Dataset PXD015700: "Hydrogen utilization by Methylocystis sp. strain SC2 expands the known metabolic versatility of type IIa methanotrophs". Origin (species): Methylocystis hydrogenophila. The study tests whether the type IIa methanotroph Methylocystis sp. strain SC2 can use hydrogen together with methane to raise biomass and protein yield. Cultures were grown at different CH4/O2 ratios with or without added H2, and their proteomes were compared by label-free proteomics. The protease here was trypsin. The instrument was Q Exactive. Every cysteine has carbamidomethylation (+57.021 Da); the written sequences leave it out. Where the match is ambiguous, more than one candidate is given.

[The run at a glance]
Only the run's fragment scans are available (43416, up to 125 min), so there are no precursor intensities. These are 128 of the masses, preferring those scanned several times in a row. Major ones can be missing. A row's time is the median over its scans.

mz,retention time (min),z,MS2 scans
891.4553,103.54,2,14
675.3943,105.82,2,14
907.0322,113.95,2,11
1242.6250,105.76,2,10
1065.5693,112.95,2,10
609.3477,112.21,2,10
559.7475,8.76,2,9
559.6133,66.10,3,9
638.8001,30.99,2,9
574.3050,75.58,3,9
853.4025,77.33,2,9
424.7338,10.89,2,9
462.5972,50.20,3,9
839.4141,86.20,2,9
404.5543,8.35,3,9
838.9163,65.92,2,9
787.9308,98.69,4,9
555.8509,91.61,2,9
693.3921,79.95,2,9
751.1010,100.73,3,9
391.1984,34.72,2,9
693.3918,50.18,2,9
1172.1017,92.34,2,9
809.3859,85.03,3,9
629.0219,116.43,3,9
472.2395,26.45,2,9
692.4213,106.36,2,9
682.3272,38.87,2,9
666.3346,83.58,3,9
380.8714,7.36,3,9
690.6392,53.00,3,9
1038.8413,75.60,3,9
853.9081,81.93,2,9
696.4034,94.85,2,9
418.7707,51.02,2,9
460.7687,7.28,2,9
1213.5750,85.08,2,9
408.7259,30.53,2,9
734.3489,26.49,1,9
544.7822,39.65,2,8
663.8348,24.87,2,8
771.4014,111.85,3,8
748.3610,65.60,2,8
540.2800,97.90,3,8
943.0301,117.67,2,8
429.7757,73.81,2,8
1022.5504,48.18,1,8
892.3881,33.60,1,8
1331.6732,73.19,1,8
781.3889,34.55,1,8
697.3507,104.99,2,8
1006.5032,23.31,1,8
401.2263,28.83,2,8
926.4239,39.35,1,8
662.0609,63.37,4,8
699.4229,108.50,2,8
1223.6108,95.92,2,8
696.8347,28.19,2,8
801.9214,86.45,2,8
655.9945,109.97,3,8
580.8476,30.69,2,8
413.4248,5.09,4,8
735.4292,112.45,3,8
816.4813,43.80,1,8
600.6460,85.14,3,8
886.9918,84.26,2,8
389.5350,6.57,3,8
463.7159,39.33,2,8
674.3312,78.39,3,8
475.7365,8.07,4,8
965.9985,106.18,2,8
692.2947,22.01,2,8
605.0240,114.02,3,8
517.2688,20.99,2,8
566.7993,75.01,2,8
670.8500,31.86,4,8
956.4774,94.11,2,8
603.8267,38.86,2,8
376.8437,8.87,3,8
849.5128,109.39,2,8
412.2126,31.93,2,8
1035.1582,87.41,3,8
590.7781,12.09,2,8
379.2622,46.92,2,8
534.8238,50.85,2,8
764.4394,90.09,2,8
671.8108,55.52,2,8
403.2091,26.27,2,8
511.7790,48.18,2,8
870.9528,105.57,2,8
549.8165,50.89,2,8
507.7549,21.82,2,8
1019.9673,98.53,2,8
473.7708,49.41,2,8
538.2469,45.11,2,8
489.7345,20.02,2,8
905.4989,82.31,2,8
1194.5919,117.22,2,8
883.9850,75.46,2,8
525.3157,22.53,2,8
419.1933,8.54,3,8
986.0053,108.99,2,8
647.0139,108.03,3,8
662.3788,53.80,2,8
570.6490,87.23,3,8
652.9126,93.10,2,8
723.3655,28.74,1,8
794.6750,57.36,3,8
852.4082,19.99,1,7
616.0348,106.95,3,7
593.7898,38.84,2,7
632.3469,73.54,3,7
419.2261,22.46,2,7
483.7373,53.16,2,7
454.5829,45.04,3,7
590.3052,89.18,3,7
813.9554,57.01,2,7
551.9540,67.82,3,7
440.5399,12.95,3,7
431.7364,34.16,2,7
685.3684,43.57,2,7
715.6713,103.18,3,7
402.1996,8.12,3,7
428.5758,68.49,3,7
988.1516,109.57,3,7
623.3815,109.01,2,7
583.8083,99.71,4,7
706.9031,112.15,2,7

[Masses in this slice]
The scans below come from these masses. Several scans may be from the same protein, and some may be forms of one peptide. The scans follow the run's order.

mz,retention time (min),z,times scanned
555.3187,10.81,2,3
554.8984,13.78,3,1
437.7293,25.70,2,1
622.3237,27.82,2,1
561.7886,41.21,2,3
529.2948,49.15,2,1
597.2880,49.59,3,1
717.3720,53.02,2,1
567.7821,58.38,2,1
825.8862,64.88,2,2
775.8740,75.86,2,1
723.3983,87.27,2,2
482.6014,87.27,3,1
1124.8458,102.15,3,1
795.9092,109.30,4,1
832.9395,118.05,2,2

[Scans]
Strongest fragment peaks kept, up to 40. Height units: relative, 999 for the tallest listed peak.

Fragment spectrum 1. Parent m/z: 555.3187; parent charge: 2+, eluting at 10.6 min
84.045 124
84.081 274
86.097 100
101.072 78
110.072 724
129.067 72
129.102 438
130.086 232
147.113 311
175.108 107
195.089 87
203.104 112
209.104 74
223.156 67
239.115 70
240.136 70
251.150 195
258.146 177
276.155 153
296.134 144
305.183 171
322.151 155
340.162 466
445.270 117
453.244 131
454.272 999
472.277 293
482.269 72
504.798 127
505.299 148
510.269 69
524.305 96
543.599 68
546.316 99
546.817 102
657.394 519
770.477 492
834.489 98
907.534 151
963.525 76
Ion assignments: 84.045 [imm. E-H2O]; 84.081 [imm. K-NH3]; 86.097 [imm. L/I]; 110.072 [imm. H]; 129.102 [y1-H2O]; 130.086 [y1-NH3]; 147.113 [y1]; 175.108 [a2]; 203.104 [b2]; 223.156 [internal-HL-CO]; 239.115 [internal-TH]; 251.150 [internal-HL]; 258.146 [y2-H2O]; 276.155 [y2]; 322.151 [b3-H2O]; 340.162 [b3]; 445.270 [y8-H2O(2+)]; 453.244 [b4]; 454.272 [y8(2+)]; 472.277 [y4]; 482.269 [b9(2+)]; 504.798 [y9(2+)]; 505.299 [y9(2+)+i]; 510.269 [b5]; 546.316 [p-H2O(2+)]; 546.817 [p-H2O(2+)+i]; 657.394 [y6]; 770.477 [y7]; 834.489 [b8]; 907.534 [y8]; 963.525 [b9]
Top candidate: TTHLGKPVEK
Confidence in the match: very high
Source protein: PQQ-dependent dehydrogenase, methanol/ethanol family (EHO51_13105, A0A3G8M8R4, Methylocystis rosea)

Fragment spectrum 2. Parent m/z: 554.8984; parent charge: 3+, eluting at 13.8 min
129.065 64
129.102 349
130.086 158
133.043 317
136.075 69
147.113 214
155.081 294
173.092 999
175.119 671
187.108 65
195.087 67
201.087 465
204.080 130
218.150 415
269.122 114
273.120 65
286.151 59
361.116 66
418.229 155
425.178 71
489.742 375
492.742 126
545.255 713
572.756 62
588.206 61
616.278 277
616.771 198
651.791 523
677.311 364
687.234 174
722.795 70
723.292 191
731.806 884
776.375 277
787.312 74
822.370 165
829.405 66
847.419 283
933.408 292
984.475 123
Ion assignments: 129.102 [y1-H2O]; 130.086 [y1-NH3]; 133.043 [imm. C(cam)]; 147.113 [y1]; 173.092 [a2]; 201.087 [b2]; 218.150 [y2]; 361.116 [b3]; 418.229 [y4]; 492.742 [y10(2+)]; 572.756 [y11(2+)]; 616.278 [y12(2+)]; 651.791 [y13(2+)]; 677.311 [y7]; 722.795 [y14-H2O(2+)]; 723.292 [y14-NH3(2+)]; 731.806 [y14(2+)]; 776.375 [y8]; 829.405 [y9-H2O]; 847.419 [y9]; 984.475 [y10]
Top candidate: AECASCHAVGSDAEAK
Confidence in the match: very high
Source protein: Cytochrome c (EHO51_13850, A0A3G8M939, Methylocystis rosea)

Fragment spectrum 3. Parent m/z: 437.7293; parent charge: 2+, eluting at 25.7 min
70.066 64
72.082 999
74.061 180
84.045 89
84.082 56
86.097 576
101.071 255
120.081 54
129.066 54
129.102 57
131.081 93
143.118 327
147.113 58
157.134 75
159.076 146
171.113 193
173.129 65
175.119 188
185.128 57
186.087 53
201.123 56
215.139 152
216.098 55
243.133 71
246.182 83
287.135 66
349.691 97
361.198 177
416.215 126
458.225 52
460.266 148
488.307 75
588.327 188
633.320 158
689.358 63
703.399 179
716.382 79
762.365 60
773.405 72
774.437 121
Ion assignments: 72.082 [imm. V]; 74.061 [a1]; 84.045 [imm. Q-NH3]; 101.071 [imm. Q]; 131.081 [a2]; 159.076 [b2]; 175.119 [y1]; 186.087 [internal-GQ]; 287.135 [b3]; 361.198 [y2]; 460.266 [y3]; 588.327 [y4]; 716.382 [y5]; 773.405 [y6]
Top candidate: TGQQVWR
Confidence in the match: very high
Source protein: PQQ-dependent dehydrogenase, methanol/ethanol family (EHO51_13105, A0A3G8M8R4, Methylocystis rosea)

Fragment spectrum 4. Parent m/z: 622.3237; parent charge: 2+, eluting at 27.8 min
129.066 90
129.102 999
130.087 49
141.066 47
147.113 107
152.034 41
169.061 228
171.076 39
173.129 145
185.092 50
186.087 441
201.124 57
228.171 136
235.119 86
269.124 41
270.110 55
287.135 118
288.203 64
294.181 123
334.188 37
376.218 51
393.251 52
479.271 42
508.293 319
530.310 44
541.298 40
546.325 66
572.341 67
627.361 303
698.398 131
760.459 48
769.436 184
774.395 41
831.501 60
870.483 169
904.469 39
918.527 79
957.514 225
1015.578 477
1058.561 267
Ion assignments: 129.102 [y1-H2O]; 130.087 [y1-NH3]; 147.113 [y1]; 169.061 [b2-NH3]; 186.087 [b2]; 235.119 [internal-PH]; 269.124 [b3-H2O]; 270.110 [b3-NH3]; 287.135 [b3]; 294.181 [y2]; 334.188 [internal-PHV]; 393.251 [y3]; 530.310 [y4]; 627.361 [y5]; 698.398 [y6]; 769.436 [y7]; 870.483 [y8]; 957.514 [y9]; 1058.561 [y10]
Top candidate: GQTSTAAPHVFK
Confidence in the match: very high
Source protein: PQQ-dependent dehydrogenase, methanol/ethanol family (EHO51_13105, A0A3G8M8R4, Methylocystis rosea)
Another precursor seems to contribute: VKPSATIAVTQK, charge 2, m/z 621.87; its peaks: 228.171 [b2]; 376.218 [y3]; 546.325 [y5]; 760.459 [y7]; 918.527 [y9]; 1015.578 [y10]

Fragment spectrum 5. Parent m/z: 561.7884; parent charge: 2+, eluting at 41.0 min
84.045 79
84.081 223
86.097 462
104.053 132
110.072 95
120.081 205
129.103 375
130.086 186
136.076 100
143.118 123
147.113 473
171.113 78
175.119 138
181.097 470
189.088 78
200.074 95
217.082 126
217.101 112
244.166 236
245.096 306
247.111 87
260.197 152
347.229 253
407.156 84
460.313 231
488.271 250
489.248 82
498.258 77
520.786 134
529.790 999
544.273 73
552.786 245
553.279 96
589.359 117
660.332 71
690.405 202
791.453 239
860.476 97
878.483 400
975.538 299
Ion assignments: 84.045 [imm. E-H2O]; 84.081 [imm. K-NH3]; 86.097 [imm. L/I]; 104.053 [imm. M]; 129.103 [y1-H2O]; 130.086 [y1-NH3]; 147.113 [y1]; 181.097 [b2-CH4SO]; 189.088 [internal-ST]; 217.101 [a2]; 245.096 [b2]; 260.197 [y2]; 347.229 [y3]; 460.313 [y4]; 488.271 [y9(2+)]; 529.790 [p-CH4SO(2+)]; 552.786 [p-H2O(2+)]; 553.279 [p-NH3(2+)]; 589.359 [y5]; 690.405 [y6]; 791.453 [y7]; 860.476 [y8-H2O]; 878.483 [y8]; 975.538 [y9]
Top candidate: M[Oxidation]PSTTELSLK
Confidence in the match: very high
Source protein: Cytochrome c (EHO51_13850, A0A3G8M939, Methylocystis rosea)

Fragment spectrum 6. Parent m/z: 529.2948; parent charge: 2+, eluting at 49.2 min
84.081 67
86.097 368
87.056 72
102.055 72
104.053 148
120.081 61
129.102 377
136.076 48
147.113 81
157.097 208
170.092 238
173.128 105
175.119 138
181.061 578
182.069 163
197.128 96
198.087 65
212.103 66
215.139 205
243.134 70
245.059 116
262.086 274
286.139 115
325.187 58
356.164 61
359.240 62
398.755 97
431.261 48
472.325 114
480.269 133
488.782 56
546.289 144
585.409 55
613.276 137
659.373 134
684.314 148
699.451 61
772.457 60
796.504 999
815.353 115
Ion assignments: 86.097 [imm. L/I]; 87.056 [a1]; 104.053 [imm. M]; 175.119 [y1]; 198.087 [b2-CH4SO]; 212.103 [internal-PN]; 245.059 [b2-NH3]; 262.086 [b2]; 325.187 [internal-PNI]; 359.240 [y3]; 398.755 [y7(2+)]; 472.325 [y4]; 585.409 [y5]; 699.451 [y6]; 796.504 [y7]
Top candidate: NM[Oxidation]PNIILAR
Confidence in the match: very high
Source protein: Cytochrome c (EHO51_13850, A0A3G8M939, Methylocystis rosea)

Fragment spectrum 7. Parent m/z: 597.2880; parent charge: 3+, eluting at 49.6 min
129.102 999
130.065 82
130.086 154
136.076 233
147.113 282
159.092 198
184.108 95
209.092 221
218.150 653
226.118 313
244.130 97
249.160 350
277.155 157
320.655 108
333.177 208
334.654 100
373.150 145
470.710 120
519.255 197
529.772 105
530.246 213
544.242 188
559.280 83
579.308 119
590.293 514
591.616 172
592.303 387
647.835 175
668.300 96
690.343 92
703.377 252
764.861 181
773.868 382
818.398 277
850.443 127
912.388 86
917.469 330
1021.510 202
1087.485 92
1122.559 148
Ion assignments: 129.102 [y1-H2O]; 130.086 [y1-NH3]; 147.113 [y1]; 159.092 [imm. W]; 218.150 [y2]; 226.118 [b2-H2O]; 244.130 [b2]; 333.177 [y3]; 334.654 [b6(2+)]; 373.150 [internal-AWD]; 470.710 [b9(2+)]; 519.255 [y4]; 544.242 [b10(2+)]; 590.293 [y5]; 591.616 [p-NH3(3+)]; 668.300 [b6]; 703.377 [y6]; 764.861 [y14-H2O(2+)]; 773.868 [y14(2+)]; 850.443 [y7]; 1021.510 [y9]; 1087.485 [b10]; 1122.559 [y10]
Top candidate: DKGETHTGNFIAWDAK
Confidence in the match: very high
Source protein: PQQ-dependent dehydrogenase, methanol/ethanol family (EHO51_13105, A0A3G8M8R4, Methylocystis rosea)

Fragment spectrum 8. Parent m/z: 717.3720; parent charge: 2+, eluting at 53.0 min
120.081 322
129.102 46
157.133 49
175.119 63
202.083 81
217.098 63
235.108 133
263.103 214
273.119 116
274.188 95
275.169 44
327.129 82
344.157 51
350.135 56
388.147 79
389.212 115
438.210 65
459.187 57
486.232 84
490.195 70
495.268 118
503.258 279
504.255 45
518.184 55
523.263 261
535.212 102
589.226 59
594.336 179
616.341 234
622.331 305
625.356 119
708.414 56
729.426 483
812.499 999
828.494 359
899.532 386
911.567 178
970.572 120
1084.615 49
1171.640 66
Ion assignments: 120.081 [imm. F]; 129.102 [y1-H2O]; 202.083 [internal-SN]; 235.108 [a2]; 263.103 [b2]; 273.119 [internal-SNA]; 275.169 [y2]; 344.157 [internal-SNAA]; 350.135 [b3]; 388.147 [internal-DSNA]; 389.212 [y3]; 486.232 [y4-NH3]; 503.258 [y4]; 518.184 [b5-NH3]; 535.212 [b5]; 589.226 [b6-NH3]; 616.341 [y5]; 729.426 [y6]; 828.494 [y7]; 899.532 [y8]; 970.572 [y9]; 1084.615 [y10]; 1171.640 [y11]
Top candidate: FDSNAAVLINNQK
Confidence in the match: very high
Source protein: Large ribosomal subunit protein uL14 (rplN, A0A9W6LTK0, Methylocystis echinoides)

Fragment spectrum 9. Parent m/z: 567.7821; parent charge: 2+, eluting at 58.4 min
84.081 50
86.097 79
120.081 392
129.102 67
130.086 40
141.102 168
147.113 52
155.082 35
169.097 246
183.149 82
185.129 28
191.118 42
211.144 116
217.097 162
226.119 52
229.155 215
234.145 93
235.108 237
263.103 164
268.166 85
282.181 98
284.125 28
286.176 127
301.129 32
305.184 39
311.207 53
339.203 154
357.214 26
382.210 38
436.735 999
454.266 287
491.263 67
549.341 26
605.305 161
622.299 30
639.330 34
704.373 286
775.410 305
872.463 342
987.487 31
Ion assignments: 84.081 [imm. K-NH3]; 120.081 [imm. F]; 129.102 [y1-H2O]; 130.086 [y1-NH3]; 141.102 [internal-PA-CO]; 147.113 [y1]; 169.097 [internal-PA]; 234.145 [y2]; 235.108 [a2]; 263.103 [b2]; 268.166 [internal-PAV]; 284.125 [internal-DPA]; 301.129 [internal-NW]; 305.184 [y3]; 382.210 [internal-PAVN]; 436.735 [y8(2+)]; 491.263 [y4]; 605.305 [y5]; 704.373 [y6]; 775.410 [y7]; 872.463 [y8]; 987.487 [y9]
Top candidate: FDPAVNWASK
Confidence in the match: very high
Source protein: PQQ-dependent dehydrogenase, methanol/ethanol family (EHO51_13105, A0A3G8M8R4, Methylocystis rosea)

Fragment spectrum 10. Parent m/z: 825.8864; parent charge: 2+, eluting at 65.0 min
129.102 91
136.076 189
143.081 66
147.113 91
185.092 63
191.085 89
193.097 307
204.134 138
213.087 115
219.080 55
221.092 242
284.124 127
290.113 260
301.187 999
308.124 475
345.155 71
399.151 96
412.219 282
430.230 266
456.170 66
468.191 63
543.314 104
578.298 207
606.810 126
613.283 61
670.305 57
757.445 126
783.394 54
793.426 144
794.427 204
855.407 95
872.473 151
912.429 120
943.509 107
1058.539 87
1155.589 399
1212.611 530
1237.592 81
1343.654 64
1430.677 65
Ion assignments: 129.102 [y1-H2O]; 136.076 [imm. Y]; 147.113 [y1]; 185.092 [internal-PD-CO]; 191.085 [internal-SM-CO]; 193.097 [a2]; 204.134 [y2]; 213.087 [internal-PD]; 219.080 [internal-SM]; 221.092 [b2]; 284.124 [internal-PDA]; 290.113 [b3-H2O]; 301.187 [y3]; 308.124 [b3]; 399.151 [internal-PDAD]; 412.219 [y4-H2O]; 430.230 [y4]; 543.314 [y5]; 578.298 [y11(2+)]; 606.810 [y12(2+)]; 613.283 [internal-PDADTL]; 757.445 [y7]; 872.473 [y8]; 943.509 [y9]; 1058.539 [y10]; 1155.589 [y11]; 1212.611 [y12]; 1343.654 [y13]; 1430.677 [y14]
Top candidate: GYSMGPDADTLIEPGK
Confidence in the match: very high
Source protein: PQQ-dependent dehydrogenase, methanol/ethanol family (EHO51_13105, A0A3G8M8R4, Methylocystis rosea)

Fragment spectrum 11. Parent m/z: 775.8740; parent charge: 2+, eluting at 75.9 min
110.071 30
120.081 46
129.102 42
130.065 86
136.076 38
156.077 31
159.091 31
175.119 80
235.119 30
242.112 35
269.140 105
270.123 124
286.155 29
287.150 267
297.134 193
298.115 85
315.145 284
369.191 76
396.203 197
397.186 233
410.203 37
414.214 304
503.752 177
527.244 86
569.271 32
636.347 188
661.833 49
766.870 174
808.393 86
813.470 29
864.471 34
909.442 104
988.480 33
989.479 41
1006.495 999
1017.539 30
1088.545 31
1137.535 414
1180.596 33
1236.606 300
Ion assignments: 136.076 [imm. Y]; 159.091 [imm. W]; 175.119 [y1]; 286.155 [internal-WV]; 287.150 [a2]; 297.134 [b2-H2O]; 298.115 [b2-NH3]; 315.145 [b2]; 396.203 [b3-H2O]; 397.186 [b3-NH3]; 414.214 [b3]; 503.752 [y9(2+)]; 527.244 [b4-H2O]; 569.271 [y10(2+)]; 636.347 [y5]; 766.870 [p-H2O(2+)]; 808.393 [y7]; 909.442 [y8]; 988.480 [y9-H2O]; 989.479 [y9-H2O+i]; 1006.495 [y9]; 1137.535 [y10]; 1236.606 [y11]
Top candidate: QWVMPTGDYANLR
Confidence in the match: very high
Source protein: PQQ-dependent dehydrogenase, methanol/ethanol family (EHO51_13105, A0A3G8M8R4, Methylocystis rosea)

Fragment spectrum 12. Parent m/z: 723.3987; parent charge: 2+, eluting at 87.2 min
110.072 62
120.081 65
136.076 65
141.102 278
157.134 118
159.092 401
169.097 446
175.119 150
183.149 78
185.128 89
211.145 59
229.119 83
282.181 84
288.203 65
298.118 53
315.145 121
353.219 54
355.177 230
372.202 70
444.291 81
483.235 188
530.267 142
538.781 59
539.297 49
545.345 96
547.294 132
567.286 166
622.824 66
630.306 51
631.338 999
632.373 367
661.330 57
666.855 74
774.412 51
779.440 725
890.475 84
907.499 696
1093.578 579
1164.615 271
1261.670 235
Ion assignments: 120.081 [imm. F]; 141.102 [internal-AP-CO]; 157.134 [a2]; 159.092 [imm. W]; 169.097 [internal-AP]; 175.119 [y1]; 185.128 [b2]; 282.181 [b3]; 288.203 [y2]; 315.145 [internal-WQ]; 353.219 [b4]; 355.177 [internal-PAW]; 444.291 [y4]; 483.235 [internal-PAWQ]; 538.781 [y9-NH3(2+)]; 539.297 [b5]; 545.345 [y5]; 547.294 [y9(2+)]; 622.824 [y11-NH3(2+)]; 630.306 [internal-PAWQF]; 631.338 [y11(2+)]; 632.373 [y6]; 666.855 [y12(2+)]; 779.440 [y7]; 890.475 [y8-NH3]; 907.499 [y8]; 1093.578 [y9]; 1164.615 [y10]; 1261.670 [y11]
Top candidate: LAPAWQFSTGVLR
Confidence in the match: very high
Source protein: PQQ-dependent dehydrogenase, methanol/ethanol family (EHO51_13105, A0A3G8M8R4, Methylocystis rosea)

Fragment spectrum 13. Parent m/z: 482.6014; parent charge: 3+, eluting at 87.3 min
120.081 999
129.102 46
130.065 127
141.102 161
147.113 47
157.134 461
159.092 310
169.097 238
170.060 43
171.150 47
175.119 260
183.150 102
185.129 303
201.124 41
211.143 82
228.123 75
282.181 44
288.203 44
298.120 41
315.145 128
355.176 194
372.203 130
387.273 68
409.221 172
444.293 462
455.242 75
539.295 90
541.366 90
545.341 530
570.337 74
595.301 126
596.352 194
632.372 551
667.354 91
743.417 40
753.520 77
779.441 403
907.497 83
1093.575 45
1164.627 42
The same neutral mass as scan 12, at another charge and at about the same time. The peaks in common include that scan's y2, y4, y5, y6, y7, y8, y9 and y10.
Ion assignments: 120.081 [imm. F]; 141.102 [internal-AP-CO]; 157.134 [a2]; 159.092 [imm. W]; 169.097 [internal-AP]; 175.119 [y1]; 185.129 [b2]; 282.181 [b3]; 288.203 [y2]; 315.145 [internal-WQ]; 355.176 [internal-PAW]; 387.273 [y3]; 444.293 [y4]; 539.295 [b5]; 545.341 [y5]; 632.372 [y6]; 667.354 [b6]; 779.441 [y7]; 907.497 [y8]; 1093.575 [y9]; 1164.627 [y10]
Top candidate: LAPAWQFSTGVLR
Confidence in the match: very high
Source protein: PQQ-dependent dehydrogenase, methanol/ethanol family (EHO51_13105, A0A3G8M8R4, Methylocystis rosea)

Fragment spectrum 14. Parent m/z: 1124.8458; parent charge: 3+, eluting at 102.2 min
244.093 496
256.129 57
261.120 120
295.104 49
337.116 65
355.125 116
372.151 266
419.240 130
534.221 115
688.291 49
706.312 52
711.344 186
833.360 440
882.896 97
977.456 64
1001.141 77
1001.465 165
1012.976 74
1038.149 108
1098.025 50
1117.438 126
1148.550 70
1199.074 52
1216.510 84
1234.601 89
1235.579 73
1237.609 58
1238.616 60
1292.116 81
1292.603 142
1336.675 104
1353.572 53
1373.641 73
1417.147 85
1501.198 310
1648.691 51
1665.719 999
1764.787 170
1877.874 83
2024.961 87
Ion assignments: 244.093 [b2]; 256.129 [internal-PAS]; 355.125 [b3-NH3]; 372.151 [b3]; 419.240 [y3]; 534.221 [internal-PASYD]; 711.344 [y5]; 833.360 [y13(2+)]; 882.896 [y14(2+)]; 1001.141 [y26(3+)]; 1012.976 [y16(2+)]; 1098.025 [y18(2+)]; 1117.438 [y8]; 1148.550 [y19(2+)]; 1199.074 [y20(2+)]; 1216.510 [y9]; 1234.601 [y21(2+)]; 1292.116 [y22(2+)]; 1353.572 [y10]; 1373.641 [y23(2+)]; 1417.147 [y24(2+)]; 1501.198 [y26(2+)]; 1648.691 [y13-NH3]; 1665.719 [y13]; 1764.787 [y14]; 1877.874 [y15]; 2024.961 [y16]
Top candidate: DQQPASYDATTGLFLVPTNHVCMDYEPFR
Confidence in the match: very high
Source protein: PQQ-dependent dehydrogenase, methanol/ethanol family (EHO51_13105, A0A3G8M8R4, Methylocystis rosea)

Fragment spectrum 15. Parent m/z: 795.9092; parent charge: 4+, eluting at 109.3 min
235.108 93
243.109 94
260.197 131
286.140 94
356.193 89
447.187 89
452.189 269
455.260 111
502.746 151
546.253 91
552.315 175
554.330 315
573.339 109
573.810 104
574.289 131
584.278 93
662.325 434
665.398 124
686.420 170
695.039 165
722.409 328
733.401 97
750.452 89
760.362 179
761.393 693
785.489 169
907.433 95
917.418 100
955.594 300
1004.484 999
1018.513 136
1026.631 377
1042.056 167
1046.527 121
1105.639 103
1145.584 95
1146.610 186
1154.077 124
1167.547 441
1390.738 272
Ion assignments: 260.197 [y2]; 286.140 [internal-IGD]; 452.189 [b5]; 573.810 [y10(2+)]; 662.325 [b7]; 722.409 [y6]; 733.401 [a8]; 761.393 [b8]; 1018.513 [y17(2+)]; 1046.527 [b11]; 1145.584 [b12]; 1146.610 [y10]; 1154.077 [y20(2+)]; 1390.738 [y12]
Top candidate: GHEGAPLVIGDVMYLHTPFPNNVYALDLK
Confidence in the match: high
Source protein: PQQ-dependent dehydrogenase, methanol/ethanol family (EHO51_13105, A0A3G8M8R4, Methylocystis rosea)
Another precursor seems to contribute: VLQNVPVIGANIYPFWGGSPEK, charge 3, m/z 795.76; its peaks: 455.260 [b4]; 554.330 [b5]; 750.452 [b7]; 760.362 [y7]; 907.433 [y8]; 1004.484 [y9]; 1105.639 [b11]; 1167.547 [y10]

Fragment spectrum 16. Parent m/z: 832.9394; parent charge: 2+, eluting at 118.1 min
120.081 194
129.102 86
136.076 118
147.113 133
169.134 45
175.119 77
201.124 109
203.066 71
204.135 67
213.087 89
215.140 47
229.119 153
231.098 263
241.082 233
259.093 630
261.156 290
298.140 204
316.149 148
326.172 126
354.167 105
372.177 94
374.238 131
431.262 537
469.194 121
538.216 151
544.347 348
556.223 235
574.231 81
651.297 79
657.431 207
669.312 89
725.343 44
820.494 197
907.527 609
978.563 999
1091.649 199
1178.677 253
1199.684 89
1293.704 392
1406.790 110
Ion assignments: 129.102 [y1-H2O]; 136.076 [imm. Y]; 147.113 [y1]; 201.124 [internal-SL]; 203.066 [internal-DS]; 204.135 [y2]; 229.119 [internal-ID]; 231.098 [a2]; 241.082 [b2-H2O]; 259.093 [b2]; 261.156 [y3]; 298.140 [internal-IDS-H2O]; 316.149 [internal-IDS]; 354.167 [b3-H2O]; 372.177 [b3]; 374.238 [y4]; 431.262 [y5]; 469.194 [b4-H2O]; 544.347 [y6]; 556.223 [b5-H2O]; 574.231 [b5]; 657.431 [y7]; 669.312 [b6-H2O]; 820.494 [y8]; 907.527 [y9]; 978.563 [y10]; 1091.649 [y11]; 1178.677 [y12]; 1293.704 [y13]; 1406.790 [y14]
Top candidate: EEIDSLASYILGLGGK
Confidence in the match: very high
Source protein: Cytochrome c (EHO51_13850, A0A3G8M939, Methylocystis rosea)

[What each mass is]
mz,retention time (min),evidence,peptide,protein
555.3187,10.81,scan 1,TTHLGKPVEK,"PQQ-dependent dehydrogenase, methanol/ethanol family (A0A3G8M8R4)"
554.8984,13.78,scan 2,AECASCHAVGSDAEAK,Cytochrome c (A0A3G8M939)
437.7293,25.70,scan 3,TGQQVWR,"PQQ-dependent dehydrogenase, methanol/ethanol family (A0A3G8M8R4)"
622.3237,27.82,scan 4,GQTSTAAPHVFK,"PQQ-dependent dehydrogenase, methanol/ethanol family (A0A3G8M8R4)"
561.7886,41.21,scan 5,M[Oxidation]PSTTELSLK,Cytochrome c (A0A3G8M939)
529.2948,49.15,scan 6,NM[Oxidation]PNIILAR,Cytochrome c (A0A3G8M939)
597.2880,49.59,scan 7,DKGETHTGNFIAWDAK,"PQQ-dependent dehydrogenase, methanol/ethanol family (A0A3G8M8R4)"
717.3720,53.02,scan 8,FDSNAAVLINNQK,rplN
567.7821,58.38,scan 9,FDPAVNWASK,"PQQ-dependent dehydrogenase, methanol/ethanol family (A0A3G8M8R4)"
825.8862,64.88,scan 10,GYSMGPDADTLIEPGK,"PQQ-dependent dehydrogenase, methanol/ethanol family (A0A3G8M8R4)"
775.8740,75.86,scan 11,QWVMPTGDYANLR,"PQQ-dependent dehydrogenase, methanol/ethanol family (A0A3G8M8R4)"
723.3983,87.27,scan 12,LAPAWQFSTGVLR,"PQQ-dependent dehydrogenase, methanol/ethanol family (A0A3G8M8R4)"
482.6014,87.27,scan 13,LAPAWQFSTGVLR,"PQQ-dependent dehydrogenase, methanol/ethanol family (A0A3G8M8R4)"
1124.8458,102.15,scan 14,DQQPASYDATTGLFLVPTNHVCMDYEPFR,"PQQ-dependent dehydrogenase, methanol/ethanol family (A0A3G8M8R4)"
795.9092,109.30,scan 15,GHEGAPLVIGDVMYLHTPFPNNVYALDLK,"PQQ-dependent dehydrogenase, methanol/ethanol family (A0A3G8M8R4)"
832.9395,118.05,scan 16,EEIDSLASYILGLGGK,Cytochrome c (A0A3G8M939)

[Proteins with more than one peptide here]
- Scans 1, 3, 4, 7, 9, 10, 11, 12, 13, 14 and 15: 10 peptides of PQQ-dependent dehydrogenase, methanol/ethanol family (EHO51_13105, A0A3G8M8R4, Methylocystis rosea). These scans cover residues 33-45, 60-101, 170-181, 206-238, 365-374, 416-444 and 466-481 of its 602 residues.
- Scans 2, 5, 6 and 16: 4 peptides of Cytochrome c (EHO51_13850, A0A3G8M939, Methylocystis rosea). These scans cover residues 32-47, 62-71 and 80-104 of its 104 residues.